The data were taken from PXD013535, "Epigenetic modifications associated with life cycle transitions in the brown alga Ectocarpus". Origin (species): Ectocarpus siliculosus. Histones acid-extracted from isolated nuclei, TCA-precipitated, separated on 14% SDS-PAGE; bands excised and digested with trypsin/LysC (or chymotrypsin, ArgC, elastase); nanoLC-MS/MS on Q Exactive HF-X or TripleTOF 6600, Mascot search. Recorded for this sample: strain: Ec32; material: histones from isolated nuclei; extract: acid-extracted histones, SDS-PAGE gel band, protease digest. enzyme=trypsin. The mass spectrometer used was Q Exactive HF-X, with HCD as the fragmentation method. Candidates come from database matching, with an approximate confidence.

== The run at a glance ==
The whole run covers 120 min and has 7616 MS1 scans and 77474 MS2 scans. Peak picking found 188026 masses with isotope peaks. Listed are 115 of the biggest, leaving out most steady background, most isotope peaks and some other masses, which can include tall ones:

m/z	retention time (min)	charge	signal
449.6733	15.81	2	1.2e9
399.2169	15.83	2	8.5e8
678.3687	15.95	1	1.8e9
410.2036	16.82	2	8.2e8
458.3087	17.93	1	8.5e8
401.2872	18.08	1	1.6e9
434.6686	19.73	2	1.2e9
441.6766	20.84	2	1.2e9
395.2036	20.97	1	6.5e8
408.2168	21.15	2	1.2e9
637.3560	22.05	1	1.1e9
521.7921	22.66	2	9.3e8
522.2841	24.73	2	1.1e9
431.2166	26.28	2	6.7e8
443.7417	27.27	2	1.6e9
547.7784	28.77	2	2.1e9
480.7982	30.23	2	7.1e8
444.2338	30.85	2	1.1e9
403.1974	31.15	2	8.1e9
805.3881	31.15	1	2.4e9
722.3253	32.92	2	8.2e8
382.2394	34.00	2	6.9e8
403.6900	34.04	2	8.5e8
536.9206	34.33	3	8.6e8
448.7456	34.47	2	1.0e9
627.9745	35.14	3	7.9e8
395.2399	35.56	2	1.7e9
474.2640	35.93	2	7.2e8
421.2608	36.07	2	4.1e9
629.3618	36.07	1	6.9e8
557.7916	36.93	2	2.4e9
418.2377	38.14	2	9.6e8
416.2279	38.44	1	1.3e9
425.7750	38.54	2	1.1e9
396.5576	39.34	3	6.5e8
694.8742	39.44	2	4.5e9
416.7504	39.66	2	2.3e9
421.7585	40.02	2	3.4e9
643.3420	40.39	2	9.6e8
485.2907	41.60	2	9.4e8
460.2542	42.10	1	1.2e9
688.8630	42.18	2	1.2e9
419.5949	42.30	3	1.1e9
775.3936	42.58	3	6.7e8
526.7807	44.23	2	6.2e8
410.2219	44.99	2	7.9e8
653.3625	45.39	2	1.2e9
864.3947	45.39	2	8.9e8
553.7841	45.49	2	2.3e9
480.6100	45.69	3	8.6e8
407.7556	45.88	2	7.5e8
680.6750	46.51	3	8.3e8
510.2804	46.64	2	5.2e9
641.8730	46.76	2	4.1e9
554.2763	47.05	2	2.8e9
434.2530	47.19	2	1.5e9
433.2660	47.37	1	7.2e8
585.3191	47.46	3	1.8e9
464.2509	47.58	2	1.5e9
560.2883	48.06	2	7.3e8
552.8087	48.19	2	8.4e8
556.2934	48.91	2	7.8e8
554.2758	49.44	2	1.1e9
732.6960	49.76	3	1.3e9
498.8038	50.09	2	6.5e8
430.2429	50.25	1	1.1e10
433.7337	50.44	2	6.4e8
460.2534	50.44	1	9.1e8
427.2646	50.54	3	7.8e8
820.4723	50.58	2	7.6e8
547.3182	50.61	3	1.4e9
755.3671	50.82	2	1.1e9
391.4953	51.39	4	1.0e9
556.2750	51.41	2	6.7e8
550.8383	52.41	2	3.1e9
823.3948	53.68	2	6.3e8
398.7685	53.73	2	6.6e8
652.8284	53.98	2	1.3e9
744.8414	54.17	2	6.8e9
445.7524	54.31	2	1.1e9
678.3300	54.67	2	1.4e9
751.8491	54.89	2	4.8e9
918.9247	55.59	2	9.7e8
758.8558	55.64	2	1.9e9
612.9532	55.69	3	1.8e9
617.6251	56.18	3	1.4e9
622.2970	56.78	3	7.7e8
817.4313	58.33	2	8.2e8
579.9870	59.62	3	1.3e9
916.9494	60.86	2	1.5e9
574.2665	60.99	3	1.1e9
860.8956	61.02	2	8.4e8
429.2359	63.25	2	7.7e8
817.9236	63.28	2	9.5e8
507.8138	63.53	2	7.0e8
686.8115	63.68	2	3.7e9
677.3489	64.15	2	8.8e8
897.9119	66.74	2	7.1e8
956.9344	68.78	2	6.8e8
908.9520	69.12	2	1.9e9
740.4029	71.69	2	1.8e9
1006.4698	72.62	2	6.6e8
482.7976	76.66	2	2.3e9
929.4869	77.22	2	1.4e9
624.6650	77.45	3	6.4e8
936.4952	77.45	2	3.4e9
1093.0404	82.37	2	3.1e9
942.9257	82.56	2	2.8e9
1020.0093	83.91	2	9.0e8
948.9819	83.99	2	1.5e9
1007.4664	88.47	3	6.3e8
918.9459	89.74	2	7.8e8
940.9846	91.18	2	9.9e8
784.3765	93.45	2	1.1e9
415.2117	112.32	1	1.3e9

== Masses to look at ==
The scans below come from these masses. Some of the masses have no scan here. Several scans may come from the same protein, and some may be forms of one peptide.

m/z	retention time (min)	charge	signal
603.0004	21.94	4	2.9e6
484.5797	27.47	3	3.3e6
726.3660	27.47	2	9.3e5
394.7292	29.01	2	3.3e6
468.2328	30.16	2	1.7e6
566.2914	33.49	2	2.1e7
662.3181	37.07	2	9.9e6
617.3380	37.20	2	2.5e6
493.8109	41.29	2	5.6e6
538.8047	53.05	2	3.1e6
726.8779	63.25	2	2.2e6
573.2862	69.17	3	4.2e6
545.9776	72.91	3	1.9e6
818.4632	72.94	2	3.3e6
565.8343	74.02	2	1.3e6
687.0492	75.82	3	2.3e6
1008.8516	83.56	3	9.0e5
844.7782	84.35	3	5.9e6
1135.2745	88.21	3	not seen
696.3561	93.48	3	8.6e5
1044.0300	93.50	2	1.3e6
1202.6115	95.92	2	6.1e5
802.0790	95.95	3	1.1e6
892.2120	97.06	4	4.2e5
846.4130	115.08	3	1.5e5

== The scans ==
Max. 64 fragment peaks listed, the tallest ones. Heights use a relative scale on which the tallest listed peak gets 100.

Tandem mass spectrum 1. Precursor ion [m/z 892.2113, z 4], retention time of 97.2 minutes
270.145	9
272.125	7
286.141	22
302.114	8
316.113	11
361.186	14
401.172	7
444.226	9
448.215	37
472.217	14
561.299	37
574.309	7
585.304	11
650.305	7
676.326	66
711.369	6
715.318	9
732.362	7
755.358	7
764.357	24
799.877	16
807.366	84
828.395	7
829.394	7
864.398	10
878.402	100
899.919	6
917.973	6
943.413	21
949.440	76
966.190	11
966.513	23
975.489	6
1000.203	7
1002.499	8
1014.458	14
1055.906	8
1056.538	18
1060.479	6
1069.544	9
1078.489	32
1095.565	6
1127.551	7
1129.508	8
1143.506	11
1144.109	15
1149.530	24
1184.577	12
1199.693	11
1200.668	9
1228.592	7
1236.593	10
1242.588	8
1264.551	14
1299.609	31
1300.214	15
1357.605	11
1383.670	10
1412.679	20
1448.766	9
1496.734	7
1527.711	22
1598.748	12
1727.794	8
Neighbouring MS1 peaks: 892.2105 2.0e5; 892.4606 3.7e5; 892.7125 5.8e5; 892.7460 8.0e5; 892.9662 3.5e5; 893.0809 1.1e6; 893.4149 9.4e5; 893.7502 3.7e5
Peak assignments: 286.141 -> b3; 1144.109 -> y20++; 966.190 -> y26+++; 1383.670 -> y12; 1236.593 -> y11; 1448.766 -> y26++; 1200.668 -> y21++; 1055.906 -> y29+++; 1002.499 -> y9; 574.309 -> y5; 401.172 -> b4; 1496.734 -> y13; 711.369 -> y6; 1095.565 -> y19++; 917.973 -> y16++
Proposed peptide: DVADPATPSNPTLPLKNPLQLFSFGSFHGGVWR
Posterior probability: 0.90
Other candidates: none
Source protein: Uncharacterized protein (Esi_0000_0251, D8LB55)

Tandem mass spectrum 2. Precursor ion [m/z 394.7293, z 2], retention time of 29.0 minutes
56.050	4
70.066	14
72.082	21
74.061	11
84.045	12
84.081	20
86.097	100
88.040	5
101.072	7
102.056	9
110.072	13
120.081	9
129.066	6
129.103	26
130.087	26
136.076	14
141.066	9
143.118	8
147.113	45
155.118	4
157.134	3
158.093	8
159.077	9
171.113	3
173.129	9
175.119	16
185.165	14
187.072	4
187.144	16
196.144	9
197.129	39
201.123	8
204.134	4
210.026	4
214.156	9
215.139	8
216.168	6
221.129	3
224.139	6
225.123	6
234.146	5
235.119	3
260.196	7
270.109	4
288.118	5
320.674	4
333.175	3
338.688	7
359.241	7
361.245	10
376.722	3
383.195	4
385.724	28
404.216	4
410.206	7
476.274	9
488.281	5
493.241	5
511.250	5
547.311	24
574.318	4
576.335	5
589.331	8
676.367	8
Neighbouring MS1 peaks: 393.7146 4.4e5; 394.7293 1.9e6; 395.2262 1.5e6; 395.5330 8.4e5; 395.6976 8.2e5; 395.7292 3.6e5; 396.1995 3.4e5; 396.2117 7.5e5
Peak assignments: 86.097 -> imm(L/I); 147.113 -> y1; 197.129 -> internal-TI-H2O; 385.724 -> precursor-H2O++; 130.087 -> y1-NH3; 129.103 -> y1-H2O; 547.311 -> y5; 84.081 -> imm(K-NH3); 187.144 -> internal-TI-CO; 84.045 -> imm(Q-NH3); 74.061 -> imm(T); 361.245 -> y3; 214.156 -> a2; 476.274 -> y4; 159.077 -> internal-AD-CO; 215.139 -> internal-TI; 260.196 -> y2; 410.206 -> b4-H2O; 101.072 -> a1; 224.139 -> b2-H2O; 225.123 -> b2-NH3; 88.040 -> imm(D); 288.118 -> internal-ADT; 511.250 -> b5-H2O; 187.072 -> internal-AD; 270.109 -> internal-ADT-H2O
Proposed peptide: QLADTIK
Posterior probability: 0.95
Other candidates: none
Source protein: Uncharacterized protein (Esi_0009_0144, D8LTS7)

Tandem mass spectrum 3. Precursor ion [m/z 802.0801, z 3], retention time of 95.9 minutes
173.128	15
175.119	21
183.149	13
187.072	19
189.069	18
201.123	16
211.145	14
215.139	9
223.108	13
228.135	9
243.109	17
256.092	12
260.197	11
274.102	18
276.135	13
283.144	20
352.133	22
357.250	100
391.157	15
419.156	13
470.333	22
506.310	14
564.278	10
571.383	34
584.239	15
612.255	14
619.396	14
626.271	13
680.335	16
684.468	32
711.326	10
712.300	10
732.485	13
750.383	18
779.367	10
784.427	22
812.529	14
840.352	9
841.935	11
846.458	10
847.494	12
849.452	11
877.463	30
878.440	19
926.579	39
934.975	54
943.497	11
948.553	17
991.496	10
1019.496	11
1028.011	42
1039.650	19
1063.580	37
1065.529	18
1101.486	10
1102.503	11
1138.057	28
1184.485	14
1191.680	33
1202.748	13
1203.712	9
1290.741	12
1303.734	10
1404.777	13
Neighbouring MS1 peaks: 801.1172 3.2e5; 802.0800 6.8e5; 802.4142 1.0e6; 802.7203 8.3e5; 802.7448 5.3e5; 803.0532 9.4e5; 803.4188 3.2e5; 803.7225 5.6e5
Peak assignments: 357.250 -> y3; 926.579 -> y8; 571.383 -> y5; 684.468 -> y6; 470.333 -> y4; 1039.650 -> y9; 187.072 -> b2; 274.102 -> b3; 584.239 -> b5; 812.529 -> y7; 1184.485 -> b10-H2O; 419.156 -> b4-H2O; 256.092 -> b3-H2O; 260.197 -> y2; 712.300 -> b6; 840.352 -> b7
Proposed peptide: ADSYFQQNFTYLNQITLPLK
Posterior probability: 0.99
Other candidates: none
Source protein: Small ribosomal subunit protein uS9c (rps9, D1J729)
Probably mixed in: MGYWDADYNVKDTDILALFR (3+, m/z 802.72): 175.119 -> y1; 189.069 -> b2; 352.133 -> b3; 506.310 -> y4; 619.396 -> y5; 948.553 -> y8; 1063.580 -> y9; 1191.680 -> y10; 1290.741 -> y11; 1404.777 -> y12

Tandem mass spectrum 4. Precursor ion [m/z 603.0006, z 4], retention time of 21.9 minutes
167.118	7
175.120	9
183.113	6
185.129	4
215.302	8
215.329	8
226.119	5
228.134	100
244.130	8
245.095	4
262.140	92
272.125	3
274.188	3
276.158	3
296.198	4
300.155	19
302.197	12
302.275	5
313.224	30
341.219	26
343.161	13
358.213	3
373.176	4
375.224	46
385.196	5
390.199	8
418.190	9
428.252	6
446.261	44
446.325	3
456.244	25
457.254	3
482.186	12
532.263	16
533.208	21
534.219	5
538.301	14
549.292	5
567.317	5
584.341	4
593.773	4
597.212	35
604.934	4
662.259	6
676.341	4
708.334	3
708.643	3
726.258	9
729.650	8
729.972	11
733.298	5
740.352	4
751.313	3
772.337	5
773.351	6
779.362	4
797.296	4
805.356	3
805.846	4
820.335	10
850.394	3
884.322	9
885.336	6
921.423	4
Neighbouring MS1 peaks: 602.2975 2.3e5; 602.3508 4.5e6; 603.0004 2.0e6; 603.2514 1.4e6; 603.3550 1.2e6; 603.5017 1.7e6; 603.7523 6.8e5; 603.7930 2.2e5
Peak assignments: nothing assigned
Proposed peptide: unknown

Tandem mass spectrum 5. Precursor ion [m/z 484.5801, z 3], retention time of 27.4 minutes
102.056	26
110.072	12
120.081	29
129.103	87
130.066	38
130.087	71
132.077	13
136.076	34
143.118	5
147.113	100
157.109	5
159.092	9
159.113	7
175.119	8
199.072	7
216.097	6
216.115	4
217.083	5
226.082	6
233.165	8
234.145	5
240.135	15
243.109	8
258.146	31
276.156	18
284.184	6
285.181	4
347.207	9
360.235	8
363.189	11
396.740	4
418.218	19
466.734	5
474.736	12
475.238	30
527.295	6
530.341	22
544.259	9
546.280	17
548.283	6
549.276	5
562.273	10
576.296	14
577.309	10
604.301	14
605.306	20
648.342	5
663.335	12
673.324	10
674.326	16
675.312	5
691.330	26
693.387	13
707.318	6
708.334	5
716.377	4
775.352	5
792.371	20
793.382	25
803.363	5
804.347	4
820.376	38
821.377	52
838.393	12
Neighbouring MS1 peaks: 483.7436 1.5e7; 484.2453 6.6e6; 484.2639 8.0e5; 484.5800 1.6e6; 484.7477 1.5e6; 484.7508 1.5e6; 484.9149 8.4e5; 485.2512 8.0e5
Peak assignments: 147.113 -> y1; 129.103 -> y1-H2O; 130.087 -> y1-NH3; 136.076 -> imm(Y); 530.341 -> y5; 546.280 -> y10-NH3++; 347.207 -> y6++; 360.235 -> y3; 243.109 -> b2; 226.082 -> b2-NH3; 396.740 -> y7++
Proposed peptide: NQTNSDVYGIGRK
Posterior probability: 0.99
Other candidates: none
Source protein: Small ribosomal subunit protein uS9c (rps9, D1J729)
Probably mixed in: RFNWSEK (2+, m/z 483.74): 276.156 -> y2; 363.189 -> y3; 418.218 -> b3; 604.301 -> b4; 691.330 -> b5; 820.376 -> b6

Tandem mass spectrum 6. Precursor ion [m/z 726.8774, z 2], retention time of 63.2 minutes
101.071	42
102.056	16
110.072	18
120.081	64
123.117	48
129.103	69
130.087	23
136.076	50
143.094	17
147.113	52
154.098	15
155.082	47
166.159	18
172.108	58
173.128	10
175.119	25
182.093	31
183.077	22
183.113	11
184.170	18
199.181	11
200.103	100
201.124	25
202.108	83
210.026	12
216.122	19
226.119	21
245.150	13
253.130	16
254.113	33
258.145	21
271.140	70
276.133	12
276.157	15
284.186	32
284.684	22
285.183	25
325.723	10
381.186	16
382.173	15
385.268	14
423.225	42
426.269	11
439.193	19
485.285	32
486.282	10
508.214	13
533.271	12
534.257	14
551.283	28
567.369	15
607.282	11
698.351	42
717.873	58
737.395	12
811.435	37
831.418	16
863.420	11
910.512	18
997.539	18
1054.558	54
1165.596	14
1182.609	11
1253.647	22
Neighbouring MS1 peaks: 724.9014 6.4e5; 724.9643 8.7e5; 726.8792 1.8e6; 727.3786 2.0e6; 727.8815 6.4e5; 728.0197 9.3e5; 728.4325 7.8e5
Peak assignments: 200.103 -> b2; 271.140 -> b3; 129.103 -> y1-H2O; 120.081 -> imm(F); 717.873 -> precursor-H2O++; 172.108 -> a2; 1054.558 -> y9; 147.113 -> y1; 423.225 -> y3; 698.351 -> y5; 101.071 -> a1; 811.435 -> y6; 254.113 -> b3-NH3; 182.093 -> b2-H2O; 551.283 -> y4; 130.087 -> y1-NH3; 1253.647 -> y11; 183.077 -> b2-NH3; 258.145 -> y2-H2O; 439.193 -> b5-NH3; 997.539 -> y8; 910.512 -> y7; 102.056 -> imm(E); 253.130 -> b3-H2O; 381.186 -> b4-H2O; 382.173 -> b4-NH3; 276.157 -> y2; 534.257 -> y4-NH3; 1165.596 -> y10-NH3; 276.133 -> internal-FQ; 737.395 -> b8-H2O; 533.271 -> y4-H2O; 1182.609 -> y10
Proposed peptide: QAAQGSVLFQFEK
Posterior probability: 0.99
Other candidates: none
Source protein: Uncharacterized protein (Esi_0009_0144, D8LTS7)

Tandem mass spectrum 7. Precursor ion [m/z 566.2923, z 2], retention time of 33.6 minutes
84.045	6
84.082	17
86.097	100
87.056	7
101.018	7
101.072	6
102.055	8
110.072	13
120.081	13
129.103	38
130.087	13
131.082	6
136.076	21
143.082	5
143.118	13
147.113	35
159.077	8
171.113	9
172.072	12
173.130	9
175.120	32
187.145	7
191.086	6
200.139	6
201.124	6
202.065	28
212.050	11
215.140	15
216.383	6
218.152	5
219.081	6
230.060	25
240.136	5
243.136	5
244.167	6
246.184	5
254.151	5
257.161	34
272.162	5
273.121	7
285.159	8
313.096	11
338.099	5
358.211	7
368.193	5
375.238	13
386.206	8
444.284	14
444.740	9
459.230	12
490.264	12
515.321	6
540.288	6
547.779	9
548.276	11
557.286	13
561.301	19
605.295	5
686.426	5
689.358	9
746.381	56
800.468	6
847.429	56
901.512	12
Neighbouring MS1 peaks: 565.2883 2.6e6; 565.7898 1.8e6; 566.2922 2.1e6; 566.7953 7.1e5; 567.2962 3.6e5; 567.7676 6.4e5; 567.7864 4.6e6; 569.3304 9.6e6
Peak assignments: 86.097 -> imm(L/I); 847.429 -> y8; 746.381 -> y7; 257.161 -> a4; 175.120 -> y1; 561.301 -> y5; 215.140 -> internal-LT; 143.118 -> internal-GL-CO; 557.286 -> precursor-H2O++; 375.238 -> y3; 172.072 -> b3; 490.264 -> y4; 173.130 -> internal-SI-CO; 689.358 -> y6; 171.113 -> internal-GL; 386.206 -> b5; 159.077 -> internal-TG; 285.159 -> b4; 87.056 -> a2; 358.211 -> y3-NH3; 187.145 -> internal-LT-CO; 201.124 -> internal-SI; 101.072 -> imm(Q); 131.082 -> internal-TG-CO; 84.045 -> imm(Q-NH3); 254.151 -> internal-GLT-H2O; 368.193 -> b5-H2O; 272.162 -> internal-GLT
Proposed peptide: GGGLTGQADSIR
Posterior probability: 0.99
Other candidates: none
Source protein: Small ribosomal subunit protein uS9c (rps9, D1J729)

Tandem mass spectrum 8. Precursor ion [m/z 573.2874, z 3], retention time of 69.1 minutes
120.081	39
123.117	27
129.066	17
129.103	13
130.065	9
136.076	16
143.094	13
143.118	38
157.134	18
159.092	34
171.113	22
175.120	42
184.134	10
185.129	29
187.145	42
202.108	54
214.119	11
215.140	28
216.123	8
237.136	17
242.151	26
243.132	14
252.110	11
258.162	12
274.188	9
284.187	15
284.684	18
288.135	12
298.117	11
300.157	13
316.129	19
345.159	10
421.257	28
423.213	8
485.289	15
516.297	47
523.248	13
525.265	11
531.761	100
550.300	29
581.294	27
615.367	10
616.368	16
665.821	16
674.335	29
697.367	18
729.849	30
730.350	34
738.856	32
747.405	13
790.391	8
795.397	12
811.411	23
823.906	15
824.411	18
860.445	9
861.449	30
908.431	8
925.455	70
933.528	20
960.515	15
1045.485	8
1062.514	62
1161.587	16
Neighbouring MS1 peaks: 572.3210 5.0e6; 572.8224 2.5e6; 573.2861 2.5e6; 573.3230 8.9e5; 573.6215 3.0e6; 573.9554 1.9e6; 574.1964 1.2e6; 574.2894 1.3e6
Peak assignments: 531.761 -> y8++; 925.455 -> y7; 1062.514 -> y8; 175.120 -> y1; 120.081 -> imm(F); 143.118 -> internal-GL-CO; 730.350 -> y11-NH3++; 159.092 -> imm(W); 738.856 -> y11++; 729.849 -> y11-H2O++; 674.335 -> y10++; 550.300 -> y4; 421.257 -> y3; 581.294 -> y9++; 242.151 -> b3; 811.411 -> y6; 171.113 -> internal-GL; 316.129 -> internal-EW; 824.411 -> y13++ 13C; 697.367 -> y5; 237.136 -> internal-VH; 129.066 -> b2; 665.821 -> y10-NH3++; 1161.587 -> y9; 823.906 -> y13++; 300.157 -> internal-GLE; 523.248 -> y8-NH3++; 288.135 -> internal-EW-CO; 795.397 -> y12++; 298.117 -> internal-EW-H2O; 252.110 -> internal-HN; 274.188 -> y2; 423.213 -> internal-WVH; 1045.485 -> y8-NH3; 908.431 -> y7-NH3
Proposed peptide: AGLEWVHNNFEFVR
Posterior probability: 0.99
Other candidates: none
Source protein: Uncharacterized protein (Esi_0000_0251, D8LB55)

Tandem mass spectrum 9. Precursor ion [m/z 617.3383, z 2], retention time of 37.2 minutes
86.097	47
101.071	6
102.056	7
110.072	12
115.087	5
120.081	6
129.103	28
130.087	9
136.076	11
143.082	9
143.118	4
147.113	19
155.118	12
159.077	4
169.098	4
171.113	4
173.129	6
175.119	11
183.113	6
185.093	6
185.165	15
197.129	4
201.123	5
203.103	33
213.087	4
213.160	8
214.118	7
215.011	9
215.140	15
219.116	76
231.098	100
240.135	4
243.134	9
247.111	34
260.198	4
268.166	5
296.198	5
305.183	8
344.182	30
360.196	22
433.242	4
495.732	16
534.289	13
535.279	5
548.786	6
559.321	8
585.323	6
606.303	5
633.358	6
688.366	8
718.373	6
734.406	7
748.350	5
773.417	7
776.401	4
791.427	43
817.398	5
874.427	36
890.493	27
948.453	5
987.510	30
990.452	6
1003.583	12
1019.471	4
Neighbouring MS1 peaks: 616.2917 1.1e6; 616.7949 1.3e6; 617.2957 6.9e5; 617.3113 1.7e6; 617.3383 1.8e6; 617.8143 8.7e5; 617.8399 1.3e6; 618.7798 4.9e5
Peak assignments: 231.098 -> b2; 86.097 -> imm(L/I); 791.427 -> y8; 203.103 -> a2; 344.182 -> b3; 129.103 -> y1-H2O; 890.493 -> y9; 147.113 -> y1; 215.140 -> internal-EI-CO; 185.165 -> internal-IV-CO; 534.289 -> y5; 1003.583 -> y10; 243.134 -> internal-EI; 130.087 -> y1-NH3; 213.160 -> internal-IV; 305.183 -> y3; 734.406 -> y7; 773.417 -> y8-H2O; 102.056 -> imm(E); 173.129 -> internal-TV-CO; 101.071 -> imm(Q); 183.113 -> internal-TV-H2O; 633.358 -> y6; 201.123 -> internal-TV; 213.087 -> b2-H2O; 159.077 -> internal-GT; 433.242 -> y4
Proposed peptide: TEIVGTVTQTGK
Posterior probability: 0.99
Other candidates: none
Source protein: Ankyrin repeat-containing protein (Esi_0158_0043, D8LG88)

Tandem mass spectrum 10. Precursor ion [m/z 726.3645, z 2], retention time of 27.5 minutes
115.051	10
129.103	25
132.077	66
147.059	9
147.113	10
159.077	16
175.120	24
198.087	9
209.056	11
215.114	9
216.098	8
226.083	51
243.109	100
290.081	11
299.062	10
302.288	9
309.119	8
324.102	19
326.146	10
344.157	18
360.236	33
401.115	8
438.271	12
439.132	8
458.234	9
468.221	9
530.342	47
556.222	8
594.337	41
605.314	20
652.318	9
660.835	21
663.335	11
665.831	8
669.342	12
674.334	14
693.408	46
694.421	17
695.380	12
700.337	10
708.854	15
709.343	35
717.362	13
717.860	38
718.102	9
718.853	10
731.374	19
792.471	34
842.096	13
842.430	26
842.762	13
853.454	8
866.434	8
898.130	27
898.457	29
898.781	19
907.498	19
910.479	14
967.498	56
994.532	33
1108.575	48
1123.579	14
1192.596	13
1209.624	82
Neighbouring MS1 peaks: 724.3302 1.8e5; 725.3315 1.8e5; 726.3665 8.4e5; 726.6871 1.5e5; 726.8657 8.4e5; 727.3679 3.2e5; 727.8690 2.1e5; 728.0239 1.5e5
Same neutral mass as scan 5, at another charge and at about the same time. The peaks in common include scan 5's b2, y1, y3 and y5.
Peak assignments: 243.109 -> b2; 1209.624 -> y11; 226.083 -> b2-NH3; 1108.575 -> y10; 530.342 -> y5; 693.408 -> y6; 792.471 -> y7; 994.532 -> y9; 360.236 -> y3; 129.103 -> y1-H2O; 660.835 -> y12-NH3++; 605.314 -> y11++; 907.498 -> y8; 344.157 -> b3; 1192.596 -> y11-NH3; 717.362 -> precursor-H2O++; 669.342 -> y12++; 326.146 -> b3-H2O; 147.113 -> y1; 198.087 -> internal-TN-H2O; 215.114 -> a2; 216.098 -> internal-TN
Proposed peptide: NQTNSDVYGIGRK
Posterior probability: 0.99
Other candidates: none
Source protein: Small ribosomal subunit protein uS9c (rps9, D1J729)

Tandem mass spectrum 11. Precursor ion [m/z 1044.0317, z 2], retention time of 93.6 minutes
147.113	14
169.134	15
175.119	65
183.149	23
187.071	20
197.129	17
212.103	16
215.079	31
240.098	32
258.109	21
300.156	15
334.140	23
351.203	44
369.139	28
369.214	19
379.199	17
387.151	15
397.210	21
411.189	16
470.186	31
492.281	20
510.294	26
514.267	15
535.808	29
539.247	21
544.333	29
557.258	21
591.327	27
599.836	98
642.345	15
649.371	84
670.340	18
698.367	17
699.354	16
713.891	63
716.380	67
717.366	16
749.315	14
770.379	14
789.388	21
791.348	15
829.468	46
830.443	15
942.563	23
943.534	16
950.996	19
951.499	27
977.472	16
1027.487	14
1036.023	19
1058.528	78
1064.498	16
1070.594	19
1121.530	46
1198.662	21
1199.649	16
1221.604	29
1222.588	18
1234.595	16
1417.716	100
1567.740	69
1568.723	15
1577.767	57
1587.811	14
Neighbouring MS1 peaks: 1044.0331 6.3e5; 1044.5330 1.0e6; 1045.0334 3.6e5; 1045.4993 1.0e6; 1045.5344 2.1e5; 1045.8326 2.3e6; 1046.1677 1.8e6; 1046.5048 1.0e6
Peak assignments: 1417.716 -> y12; 1058.528 -> y9; 240.098 -> b2-H2O; 1221.604 -> y10; 369.139 -> b3-H2O; 258.109 -> b2; 539.247 -> b5-H2O; 557.258 -> b5; 670.340 -> b6; 300.156 -> internal-ELG; 514.267 -> y4; 387.151 -> b3; 642.345 -> a6; 1587.811 -> y14; 147.113 -> y1
Proposed peptide: EQELGLPVYPGNYLGYFK
Posterior probability: 0.95
Other candidates: none
Source protein: Ankyrin repeat-containing protein (Esi_0158_0043, D8LG88)

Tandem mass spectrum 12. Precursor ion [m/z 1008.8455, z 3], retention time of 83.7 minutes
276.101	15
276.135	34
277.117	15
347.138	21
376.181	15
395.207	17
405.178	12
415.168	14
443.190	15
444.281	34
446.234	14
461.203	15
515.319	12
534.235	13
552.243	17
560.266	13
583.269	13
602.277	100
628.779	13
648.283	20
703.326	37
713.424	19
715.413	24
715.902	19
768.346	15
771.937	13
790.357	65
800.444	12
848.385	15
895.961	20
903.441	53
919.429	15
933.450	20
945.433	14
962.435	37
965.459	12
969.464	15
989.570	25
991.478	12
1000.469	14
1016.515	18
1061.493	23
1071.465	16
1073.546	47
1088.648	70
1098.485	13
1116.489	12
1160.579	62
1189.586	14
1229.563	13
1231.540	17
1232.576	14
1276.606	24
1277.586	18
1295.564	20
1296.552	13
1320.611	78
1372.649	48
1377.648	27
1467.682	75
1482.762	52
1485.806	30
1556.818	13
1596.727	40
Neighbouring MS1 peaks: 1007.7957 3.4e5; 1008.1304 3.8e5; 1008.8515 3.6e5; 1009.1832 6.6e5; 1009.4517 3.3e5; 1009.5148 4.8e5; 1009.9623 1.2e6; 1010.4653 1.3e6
Peak assignments: 1088.648 -> b10; 1160.579 -> b21-NH3++; 962.435 -> y8; 1377.648 -> y12; 989.570 -> b9; 1276.606 -> y11; 1061.493 -> y9; 713.424 -> b7; 848.385 -> y7; 461.203 -> internal-PFSE; 446.234 -> y4; 1189.586 -> y10
Proposed peptide: KEATAIVYLVPFSEVTSQVNC[Carbamidomethyl]E[Methyl]VNGQK
Posterior probability: 0.40
Other candidates: something else 0.60
Source protein: Small ribosomal subunit protein uS9c (rps9, D1J729), if the peptide is right

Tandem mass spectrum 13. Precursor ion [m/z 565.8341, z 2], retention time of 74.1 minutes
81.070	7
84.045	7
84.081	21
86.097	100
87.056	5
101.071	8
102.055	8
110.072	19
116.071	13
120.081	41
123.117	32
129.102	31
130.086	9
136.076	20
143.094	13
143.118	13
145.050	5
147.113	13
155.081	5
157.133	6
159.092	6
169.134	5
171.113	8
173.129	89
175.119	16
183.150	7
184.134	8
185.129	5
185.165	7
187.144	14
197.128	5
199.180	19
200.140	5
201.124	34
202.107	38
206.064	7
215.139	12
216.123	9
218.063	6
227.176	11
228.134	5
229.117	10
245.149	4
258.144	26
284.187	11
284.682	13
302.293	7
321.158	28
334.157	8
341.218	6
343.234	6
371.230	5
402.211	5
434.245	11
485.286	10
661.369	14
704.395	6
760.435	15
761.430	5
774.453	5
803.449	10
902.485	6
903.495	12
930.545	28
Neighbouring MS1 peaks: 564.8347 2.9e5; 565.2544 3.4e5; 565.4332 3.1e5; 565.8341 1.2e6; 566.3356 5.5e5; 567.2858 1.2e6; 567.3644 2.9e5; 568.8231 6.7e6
Peak assignments: 86.097 -> imm(L/I); 173.129 -> a2; 201.124 -> b2; 129.102 -> y1-H2O; 930.545 -> y8; 321.158 -> y2; 258.144 -> b3; 84.081 -> imm(K-NH3); 760.435 -> y6; 661.369 -> y5; 147.113 -> y1; 434.245 -> y3; 130.086 -> y1-NH3; 343.234 -> a4; 341.218 -> internal-NLL; 87.056 -> imm(N); 371.230 -> b4
Proposed peptide: SLGLVNLLC[Propionamide]K
Posterior probability: 0.90
Other candidates: none
Source protein: Uncharacterized protein (Esi_0000_0251, D8LB55)

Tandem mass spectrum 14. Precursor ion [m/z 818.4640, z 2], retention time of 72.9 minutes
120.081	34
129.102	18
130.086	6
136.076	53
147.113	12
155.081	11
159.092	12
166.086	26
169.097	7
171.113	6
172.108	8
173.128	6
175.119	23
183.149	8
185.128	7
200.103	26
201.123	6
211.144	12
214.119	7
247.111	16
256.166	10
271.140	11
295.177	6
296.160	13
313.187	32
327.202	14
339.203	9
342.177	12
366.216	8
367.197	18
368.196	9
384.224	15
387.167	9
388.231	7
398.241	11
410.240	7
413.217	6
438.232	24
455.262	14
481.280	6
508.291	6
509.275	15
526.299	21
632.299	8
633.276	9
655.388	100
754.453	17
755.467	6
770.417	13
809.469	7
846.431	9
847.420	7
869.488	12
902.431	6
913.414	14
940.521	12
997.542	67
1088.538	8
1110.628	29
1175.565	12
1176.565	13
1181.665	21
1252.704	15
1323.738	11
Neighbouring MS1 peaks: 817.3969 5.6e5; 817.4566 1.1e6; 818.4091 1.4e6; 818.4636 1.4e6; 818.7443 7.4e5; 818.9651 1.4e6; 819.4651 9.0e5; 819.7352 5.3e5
Peak assignments: 655.388 -> y6; 997.542 -> y10; 313.187 -> b3; 1110.628 -> y11; 200.103 -> b2; 438.232 -> b5-NH3; 175.119 -> y1; 1181.665 -> y12; 526.299 -> b6; 367.197 -> b4-NH3; 1252.704 -> y13; 384.224 -> b4; 509.275 -> b6-NH3; 455.262 -> b5; 327.202 -> internal-ALAA; 296.160 -> b3-NH3; 770.417 -> y7; 940.521 -> y9; 869.488 -> y8; 1323.738 -> y14; 256.166 -> internal-ALA; 172.108 -> a2; 366.216 -> b4-H2O; 214.119 -> internal-AAA; 185.128 -> internal-AL; 169.097 -> internal-PA; 171.113 -> internal-IG; 508.291 -> b6-H2O; 481.280 -> internal-PALAQ; 295.177 -> b3-H2O
Proposed peptide: QALAAAIGAVDPALAQR
Posterior probability: 0.99
Other candidates: none
Source protein: Uncharacterized protein (Esi_0000_0251, D8LB55)

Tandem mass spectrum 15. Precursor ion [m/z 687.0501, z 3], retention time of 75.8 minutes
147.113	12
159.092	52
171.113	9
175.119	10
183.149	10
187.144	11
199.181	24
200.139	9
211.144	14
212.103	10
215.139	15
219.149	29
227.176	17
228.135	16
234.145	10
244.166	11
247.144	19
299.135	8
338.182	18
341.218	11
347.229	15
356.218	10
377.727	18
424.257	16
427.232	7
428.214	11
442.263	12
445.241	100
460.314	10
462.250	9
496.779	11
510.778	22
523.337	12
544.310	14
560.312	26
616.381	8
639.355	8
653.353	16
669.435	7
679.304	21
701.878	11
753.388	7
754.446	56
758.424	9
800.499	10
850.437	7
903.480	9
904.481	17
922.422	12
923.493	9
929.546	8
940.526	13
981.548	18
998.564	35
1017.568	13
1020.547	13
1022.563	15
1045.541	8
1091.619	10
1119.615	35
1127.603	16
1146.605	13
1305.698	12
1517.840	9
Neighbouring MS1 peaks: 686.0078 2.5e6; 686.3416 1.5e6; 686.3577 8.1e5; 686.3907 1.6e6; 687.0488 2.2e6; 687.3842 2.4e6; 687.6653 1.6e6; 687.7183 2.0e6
Peak assignments: 445.241 -> y4; 754.446 -> y7; 159.092 -> imm(W); 1119.615 -> b11; 560.312 -> b11++; 510.778 -> b10++; 981.548 -> y18++; 377.727 -> y7++; 653.353 -> b12++; 424.257 -> internal-LVPN; 1022.563 -> y9-NH3; 544.310 -> y5; 211.144 -> internal-PL; 940.526 -> y8; 1020.547 -> b10; 1305.698 -> b12; 147.113 -> y1; 428.214 -> y4-NH3; 701.878 -> b13++; 212.103 -> internal-PN; 234.145 -> y2; 1091.619 -> a11; 183.149 -> internal-PL-CO; 171.113 -> internal-GL; 1517.840 -> y14-NH3; 462.250 -> y8-NH3++; 923.493 -> y8-NH3; 758.424 -> b14++; 299.135 -> internal-PNS; 850.437 -> b8; 427.232 -> y4-H2O
Proposed peptide: PPSSRPLDGLVWPLVPNSK
Posterior probability: 0.99
Other candidates: none
Source protein: Uncharacterized protein (Esi_0000_0251, D8LB55)

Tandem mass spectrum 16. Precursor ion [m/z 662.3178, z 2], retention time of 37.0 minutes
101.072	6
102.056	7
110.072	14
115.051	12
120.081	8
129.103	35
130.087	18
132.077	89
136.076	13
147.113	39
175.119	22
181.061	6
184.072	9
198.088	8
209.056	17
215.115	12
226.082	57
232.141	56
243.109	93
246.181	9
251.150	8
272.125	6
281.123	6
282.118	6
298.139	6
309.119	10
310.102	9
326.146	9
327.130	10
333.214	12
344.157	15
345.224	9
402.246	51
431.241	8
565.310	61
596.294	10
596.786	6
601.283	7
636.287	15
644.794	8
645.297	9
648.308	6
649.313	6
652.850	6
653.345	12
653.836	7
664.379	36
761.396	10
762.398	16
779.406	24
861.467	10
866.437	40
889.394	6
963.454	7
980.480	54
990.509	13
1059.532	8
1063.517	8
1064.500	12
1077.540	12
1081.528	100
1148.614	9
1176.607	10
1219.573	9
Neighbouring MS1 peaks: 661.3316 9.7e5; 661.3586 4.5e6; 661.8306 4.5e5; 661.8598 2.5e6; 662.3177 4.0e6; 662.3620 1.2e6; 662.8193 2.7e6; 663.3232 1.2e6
Relative to scan 10, the neutral mass is about 128.09 Da lighter. Recurring here: scan 10's b2 and b3. Shifted by that mass: scan 10's y3 to 232.141 (y2 here), y5 to 402.246 (y4 here), y6 to 565.310 (y5 here), y7 to 664.379 (y6 here), y8 to 779.406 (y7 here).
Peak assignments: 1081.528 -> y10; 243.109 -> b2; 565.310 -> y5; 226.082 -> b2-NH3; 232.141 -> y2; 980.480 -> y9; 402.246 -> y4; 866.437 -> y8; 664.379 -> y6; 779.406 -> y7; 175.119 -> y1; 344.157 -> b3; 136.076 -> imm(Y); 1064.500 -> y10-NH3; 215.115 -> a2; 761.396 -> y7-H2O; 596.294 -> y11-H2O++; 327.130 -> b3-NH3; 345.224 -> y3; 326.146 -> b3-H2O; 1063.517 -> y10-H2O; 963.454 -> y9-NH3; 101.072 -> imm(Q); 596.786 -> y11-NH3++
Proposed peptide: NQTNSDVYGIGR
Posterior probability: 0.99
Other candidates: none
Source protein: Small ribosomal subunit protein uS9c (rps9, D1J729)

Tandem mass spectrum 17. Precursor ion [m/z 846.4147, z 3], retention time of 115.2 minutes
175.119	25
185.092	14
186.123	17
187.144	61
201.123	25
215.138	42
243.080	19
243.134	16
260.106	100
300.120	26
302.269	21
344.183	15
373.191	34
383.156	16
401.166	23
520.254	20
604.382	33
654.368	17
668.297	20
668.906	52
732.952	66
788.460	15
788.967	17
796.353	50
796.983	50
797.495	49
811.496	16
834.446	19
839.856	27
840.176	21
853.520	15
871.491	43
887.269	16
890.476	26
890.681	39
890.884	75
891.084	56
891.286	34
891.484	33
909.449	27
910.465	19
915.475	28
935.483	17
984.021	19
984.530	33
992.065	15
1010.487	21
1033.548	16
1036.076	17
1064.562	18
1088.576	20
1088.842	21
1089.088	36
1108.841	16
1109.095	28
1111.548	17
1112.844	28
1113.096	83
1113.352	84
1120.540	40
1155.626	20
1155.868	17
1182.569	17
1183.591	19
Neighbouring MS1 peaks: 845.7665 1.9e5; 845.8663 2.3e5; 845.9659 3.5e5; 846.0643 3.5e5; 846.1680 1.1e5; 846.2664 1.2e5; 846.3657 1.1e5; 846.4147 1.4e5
Peak assignments: nothing assigned
Proposed peptide: no reliable match

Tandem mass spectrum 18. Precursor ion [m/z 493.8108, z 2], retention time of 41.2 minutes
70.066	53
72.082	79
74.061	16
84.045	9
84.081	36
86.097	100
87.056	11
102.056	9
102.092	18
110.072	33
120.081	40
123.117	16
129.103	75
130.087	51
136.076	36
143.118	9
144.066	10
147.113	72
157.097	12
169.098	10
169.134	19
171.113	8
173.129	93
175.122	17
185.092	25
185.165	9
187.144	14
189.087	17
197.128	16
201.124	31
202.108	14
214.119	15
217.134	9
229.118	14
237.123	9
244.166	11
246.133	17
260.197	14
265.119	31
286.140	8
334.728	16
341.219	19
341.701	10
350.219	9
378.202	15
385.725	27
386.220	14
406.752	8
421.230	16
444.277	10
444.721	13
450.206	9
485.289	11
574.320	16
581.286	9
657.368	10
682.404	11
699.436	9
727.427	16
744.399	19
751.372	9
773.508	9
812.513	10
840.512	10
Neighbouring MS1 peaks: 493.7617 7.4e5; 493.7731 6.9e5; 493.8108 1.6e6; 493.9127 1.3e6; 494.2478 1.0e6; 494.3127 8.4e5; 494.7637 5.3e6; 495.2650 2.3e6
Peak assignments: 86.097 -> imm(L/I); 72.082 -> imm(V); 129.103 -> y1-H2O; 147.113 -> y1; 70.066 -> imm(P); 130.087 -> y1-NH3; 120.081 -> imm(F); 84.081 -> imm(K-NH3); 727.427 -> b6; 214.119 -> b2; 260.197 -> y2; 87.056 -> imm(N); 812.513 -> a7; 444.277 -> y7++; 840.512 -> b7; 699.436 -> a6; 773.508 -> y6
Proposed peptide: VNFRPILK
Posterior probability: 0.40
Other candidates: something else 0.60
Source protein: Small ribosomal subunit protein uS9c (rps9, D1J729), if the peptide is right

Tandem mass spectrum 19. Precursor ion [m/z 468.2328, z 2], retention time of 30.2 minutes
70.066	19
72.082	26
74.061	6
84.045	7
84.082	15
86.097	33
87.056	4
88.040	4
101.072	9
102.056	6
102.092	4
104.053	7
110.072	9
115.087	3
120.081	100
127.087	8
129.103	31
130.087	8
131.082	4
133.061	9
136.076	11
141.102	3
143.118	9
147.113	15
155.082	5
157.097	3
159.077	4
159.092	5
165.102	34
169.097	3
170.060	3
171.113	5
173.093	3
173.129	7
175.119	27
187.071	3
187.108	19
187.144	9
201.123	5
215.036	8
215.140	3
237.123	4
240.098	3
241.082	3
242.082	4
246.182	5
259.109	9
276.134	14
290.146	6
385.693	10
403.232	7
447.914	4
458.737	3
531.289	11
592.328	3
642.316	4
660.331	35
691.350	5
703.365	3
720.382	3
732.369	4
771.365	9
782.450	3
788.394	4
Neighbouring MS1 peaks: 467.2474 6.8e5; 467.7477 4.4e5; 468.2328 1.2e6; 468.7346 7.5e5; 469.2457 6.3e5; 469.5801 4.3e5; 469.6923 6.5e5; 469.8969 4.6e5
Peak assignments: 120.081 -> imm(F); 660.331 -> y5; 86.097 -> imm(L/I); 175.119 -> y1; 276.134 -> b2; 531.289 -> y4; 385.693 -> y6-H2O++; 771.365 -> y6-NH3; 259.109 -> b2-NH3; 101.072 -> imm(Q); 403.232 -> y3; 84.045 -> imm(E-H2O); 102.056 -> imm(E); 290.146 -> y2; 788.394 -> y6; 642.316 -> y5-H2O; 88.040 -> imm(D)
Proposed peptide: FQEQLDR
Posterior probability: 0.99
Other candidates: none
Source protein: UBX domain-containing protein (Esi_0667_0002, D7G9J6)

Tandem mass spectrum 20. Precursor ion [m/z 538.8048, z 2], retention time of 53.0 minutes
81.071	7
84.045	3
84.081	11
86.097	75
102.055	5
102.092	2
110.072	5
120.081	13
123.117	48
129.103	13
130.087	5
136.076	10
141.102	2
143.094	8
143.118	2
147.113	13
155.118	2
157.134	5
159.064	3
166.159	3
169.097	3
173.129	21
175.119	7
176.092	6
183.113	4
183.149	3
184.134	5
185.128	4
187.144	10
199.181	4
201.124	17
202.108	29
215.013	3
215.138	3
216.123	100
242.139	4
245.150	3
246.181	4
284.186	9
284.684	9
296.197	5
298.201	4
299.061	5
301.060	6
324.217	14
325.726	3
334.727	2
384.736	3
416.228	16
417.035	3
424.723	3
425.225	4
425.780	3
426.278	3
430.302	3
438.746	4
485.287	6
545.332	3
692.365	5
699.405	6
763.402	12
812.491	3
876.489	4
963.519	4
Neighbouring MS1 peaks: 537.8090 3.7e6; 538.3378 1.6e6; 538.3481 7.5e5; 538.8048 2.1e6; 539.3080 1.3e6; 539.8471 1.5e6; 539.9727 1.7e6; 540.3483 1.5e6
Peak assignments: 86.097 -> imm(L/I); 173.129 -> a2; 201.124 -> b2; 129.103 -> y1-H2O; 147.113 -> y1; 763.402 -> y7; 84.081 -> imm(K-NH3); 699.405 -> y7-CH4SO; 692.365 -> y6; 296.197 -> b3-H2O; 130.087 -> y1-NH3; 876.489 -> y8; 963.519 -> y9; 183.113 -> b2-H2O; 246.181 -> y2; 438.746 -> y8++; 812.491 -> y8-CH4SO; 545.332 -> y5; 430.302 -> y4
Proposed peptide: LSLAM[Oxidation]DAIVK
Posterior probability: 0.99
Other candidates: none
Source protein: Uncharacterized protein (Esi_0000_0251, D8LB55)

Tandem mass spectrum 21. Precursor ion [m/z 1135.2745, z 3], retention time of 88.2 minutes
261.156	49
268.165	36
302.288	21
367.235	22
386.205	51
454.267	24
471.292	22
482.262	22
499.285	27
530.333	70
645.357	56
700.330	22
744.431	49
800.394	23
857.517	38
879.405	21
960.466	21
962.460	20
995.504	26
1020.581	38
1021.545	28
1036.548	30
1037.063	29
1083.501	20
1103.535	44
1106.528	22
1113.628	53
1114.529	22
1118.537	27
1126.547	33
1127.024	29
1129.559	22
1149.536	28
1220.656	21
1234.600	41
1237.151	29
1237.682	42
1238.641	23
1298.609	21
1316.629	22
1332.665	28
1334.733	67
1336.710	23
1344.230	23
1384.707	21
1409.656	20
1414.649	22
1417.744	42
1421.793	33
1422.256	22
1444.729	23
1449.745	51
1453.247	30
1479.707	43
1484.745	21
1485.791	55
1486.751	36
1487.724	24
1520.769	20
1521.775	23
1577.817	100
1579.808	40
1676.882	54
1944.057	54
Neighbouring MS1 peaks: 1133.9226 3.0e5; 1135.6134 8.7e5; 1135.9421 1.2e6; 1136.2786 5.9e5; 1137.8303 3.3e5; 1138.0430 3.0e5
Peak assignments: 1577.817 -> y16; 530.333 -> y5; 1334.733 -> y13; 645.357 -> y6; 1944.057 -> y20; 1676.882 -> y17; 386.205 -> b4; 1449.745 -> y14; 744.431 -> y7; 261.156 -> y2; 1417.744 -> y28++; 1020.581 -> y9; 857.517 -> y8; 268.165 -> internal-PAV; 1453.247 -> y29++; 1237.151 -> y25++; 1332.665 -> b13; 499.285 -> b5; 1521.775 -> y15 13C; 800.394 -> b8-H2O; 1444.729 -> y29-NH3++; 1344.230 -> y27++; 471.292 -> a5; 700.330 -> b7-NH3; 482.262 -> b5-NH3; 367.235 -> internal-PAVV; 1520.769 -> y15
Proposed peptide: LTGNLAM[Oxidation]TLTSNVKPAVVGADGGSLYLVDGLVNK
Posterior probability: 0.99
Other candidates: none
Source protein: Uncharacterized protein (Esi_0000_0251, D8LB55)

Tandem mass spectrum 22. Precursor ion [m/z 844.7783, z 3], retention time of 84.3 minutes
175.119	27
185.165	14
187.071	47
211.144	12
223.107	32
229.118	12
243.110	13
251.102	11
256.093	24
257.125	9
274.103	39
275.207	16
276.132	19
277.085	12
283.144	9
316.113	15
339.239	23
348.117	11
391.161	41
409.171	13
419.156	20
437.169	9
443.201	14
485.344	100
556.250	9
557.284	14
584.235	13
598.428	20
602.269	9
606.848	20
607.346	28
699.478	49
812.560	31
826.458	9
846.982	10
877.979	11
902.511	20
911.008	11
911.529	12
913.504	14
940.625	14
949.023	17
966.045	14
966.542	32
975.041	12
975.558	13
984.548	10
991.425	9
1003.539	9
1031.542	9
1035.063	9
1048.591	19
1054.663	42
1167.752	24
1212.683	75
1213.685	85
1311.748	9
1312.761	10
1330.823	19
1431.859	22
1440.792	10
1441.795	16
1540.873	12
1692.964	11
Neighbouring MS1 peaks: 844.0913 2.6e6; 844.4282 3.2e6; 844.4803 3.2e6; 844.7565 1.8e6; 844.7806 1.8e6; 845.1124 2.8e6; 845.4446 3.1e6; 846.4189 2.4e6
Against scan 3, this peptide measures about 128.09 Da heavier. Recurring here: that scan's b2, b3 and b5. Shifted by that mass: scan 3's y3 to 485.344 (y4 here), y4 to 598.428 (y5 here), y5 to 699.478 (y6 here), y6 to 812.560 (y7 here), y7 to 940.625 (y8 here).
Peak assignments: 485.344 -> y4; 699.478 -> y6; 187.071 -> b2; 1054.663 -> y9; 274.103 -> b3; 223.107 -> internal-SY-CO; 966.542 -> y16-NH3++; 812.560 -> y7; 256.093 -> b3-H2O; 1167.752 -> y10; 339.239 -> internal-PLK; 1431.859 -> y12; 598.428 -> y5; 902.511 -> y15-NH3++; 419.156 -> b4-H2O; 1048.591 -> y17++; 276.132 -> internal-FQ; 1330.823 -> y11; 275.207 -> y2; 966.045 -> y16-H2O++; 940.625 -> y8; 584.235 -> b5; 409.171 -> a4; 243.110 -> internal-QN; 211.144 -> internal-LP; 975.041 -> y16++; 251.102 -> internal-SY; 911.008 -> y15++; 1692.964 -> y14; 846.982 -> y14++; 437.169 -> b4; 257.125 -> internal-QQ
Proposed peptide: ADSYFQQNFTYLNQITLPLKK
Posterior probability: 0.99
Other candidates: none
Source protein: Small ribosomal subunit protein uS9c (rps9, D1J729)
Probably mixed in: ADEM[Oxidation]TAAADVVEVPLAELKDVAEK (3+, m/z 844.09): 316.113 -> b3; 1212.683 -> y11; 1311.748 -> y12; 1440.792 -> y13

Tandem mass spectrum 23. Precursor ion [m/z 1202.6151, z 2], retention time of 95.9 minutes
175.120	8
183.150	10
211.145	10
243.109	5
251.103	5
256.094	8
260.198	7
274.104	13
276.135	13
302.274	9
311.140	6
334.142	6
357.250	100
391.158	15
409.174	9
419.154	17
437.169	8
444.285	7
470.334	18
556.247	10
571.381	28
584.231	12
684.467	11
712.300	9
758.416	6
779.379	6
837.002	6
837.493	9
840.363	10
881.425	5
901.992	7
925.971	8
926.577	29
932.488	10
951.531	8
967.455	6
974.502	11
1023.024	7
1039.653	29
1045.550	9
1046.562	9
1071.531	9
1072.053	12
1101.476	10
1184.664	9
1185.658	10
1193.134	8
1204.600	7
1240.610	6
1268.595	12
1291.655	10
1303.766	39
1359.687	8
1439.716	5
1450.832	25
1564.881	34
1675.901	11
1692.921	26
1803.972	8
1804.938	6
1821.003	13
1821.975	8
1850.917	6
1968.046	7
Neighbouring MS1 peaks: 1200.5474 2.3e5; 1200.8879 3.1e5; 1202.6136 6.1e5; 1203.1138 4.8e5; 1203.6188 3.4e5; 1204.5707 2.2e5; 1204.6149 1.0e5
Same neutral mass as scan 3, at another charge and at about the same time. Shared peaks include that scan's b7, y2, y3, y4, y5, y6, y8 and y9.
Peak assignments: 357.250 -> y3; 1303.766 -> y11; 1564.881 -> y13; 1039.653 -> y9; 926.577 -> y8; 571.381 -> y5; 1692.921 -> y14; 1450.832 -> y12; 470.334 -> y4; 419.154 -> b4-H2O; 276.135 -> internal-FQ; 1821.003 -> y15; 274.104 -> b3; 584.231 -> b5; 1675.901 -> y14-NH3; 684.467 -> y6; 183.150 -> internal-LP-CO; 1101.476 -> b9; 211.145 -> internal-LP; 840.363 -> b7; 712.300 -> b6; 409.174 -> a4; 437.169 -> b4; 1803.972 -> y15-NH3; 256.094 -> b3-H2O; 260.198 -> y2; 901.992 -> y15-H2O++; 1968.046 -> y16; 311.140 -> internal-YF; 251.103 -> internal-SY; 243.109 -> internal-QN
Proposed peptide: ADSYFQQNFTYLNQITLPLK
Posterior probability: 0.99
Other candidates: none
Source protein: Small ribosomal subunit protein uS9c (rps9, D1J729)

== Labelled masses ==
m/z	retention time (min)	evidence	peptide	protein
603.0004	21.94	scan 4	unknown	-
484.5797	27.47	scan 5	NQTNSDVYGIGRK	rps9
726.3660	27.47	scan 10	NQTNSDVYGIGRK	rps9
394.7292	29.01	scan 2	QLADTIK	Uncharacterized protein (D8LTS7)
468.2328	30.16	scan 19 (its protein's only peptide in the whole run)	FQEQLDR	UBX domain-containing protein (D7G9J6) (rests on one peptide)
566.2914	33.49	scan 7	GGGLTGQADSIR	rps9
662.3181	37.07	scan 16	NQTNSDVYGIGR	rps9
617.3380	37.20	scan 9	TEIVGTVTQTGK	Ankyrin repeat-containing protein (D8LG88)
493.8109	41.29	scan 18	VNFRPILK (only a guess)	rps9, if the peptide is right
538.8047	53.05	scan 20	LSLAM[Oxidation]DAIVK	Uncharacterized protein (D8LB55)
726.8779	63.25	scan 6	QAAQGSVLFQFEK	Uncharacterized protein (D8LTS7)
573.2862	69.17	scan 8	AGLEWVHNNFEFVR	Uncharacterized protein (D8LB55)
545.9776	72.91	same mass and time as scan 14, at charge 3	QALAAAIGAVDPALAQR	Uncharacterized protein (D8LB55)
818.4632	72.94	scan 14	QALAAAIGAVDPALAQR	Uncharacterized protein (D8LB55)
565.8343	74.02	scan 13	SLGLVNLLC[Propionamide]K	Uncharacterized protein (D8LB55)
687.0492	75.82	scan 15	PPSSRPLDGLVWPLVPNSK	Uncharacterized protein (D8LB55)
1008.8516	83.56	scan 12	KEATAIVYLVPFSEVTSQVNC[Carbamidomethyl]E[Methyl]VNGQK (only a guess)	rps9, if the peptide is right
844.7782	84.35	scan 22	ADSYFQQNFTYLNQITLPLKK	rps9
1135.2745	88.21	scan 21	LTGNLAM[Oxidation]TLTSNVKPAVVGADGGSLYLVDGLVNK	Uncharacterized protein (D8LB55)
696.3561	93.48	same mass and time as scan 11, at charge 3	EQELGLPVYPGNYLGYFK	Ankyrin repeat-containing protein (D8LG88)
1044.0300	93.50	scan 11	EQELGLPVYPGNYLGYFK	Ankyrin repeat-containing protein (D8LG88)
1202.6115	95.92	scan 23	ADSYFQQNFTYLNQITLPLK	rps9
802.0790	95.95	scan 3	ADSYFQQNFTYLNQITLPLK	rps9
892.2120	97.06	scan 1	DVADPATPSNPTLPLKNPLQLFSFGSFHGGVWR	Uncharacterized protein (D8LB55)
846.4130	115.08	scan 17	unknown	-

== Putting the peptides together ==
- Scans 1, 8, 13, 14, 15, 20 and 21: 7 peptides of Uncharacterized protein (Esi_0000_0251, D8LB55). These scans cover residues 2-20, 33-49, 84-97, 294-303, 340-383 and 461-493 of its 559 residues.
- Scans 2 and 6: 2 peptides of Uncharacterized protein (Esi_0009_0144, D8LTS7). These scans cover residues 115-121 and 190-202 of its 306 residues.
- Scans 3, 5, 7, 10, 16, 22 and 23: 5 peptides of Small ribosomal subunit protein uS9c (rps9, D1J729). These scans cover residues 5-17, 45-65 and 80-91 of its 142 residues. Scans 12 and 18 may belong here too.
- Scans 9 and 11: 2 peptides of Ankyrin repeat-containing protein (Esi_0158_0043, D8LG88). These scans cover residues 59-76 and 115-126 of its 732 residues.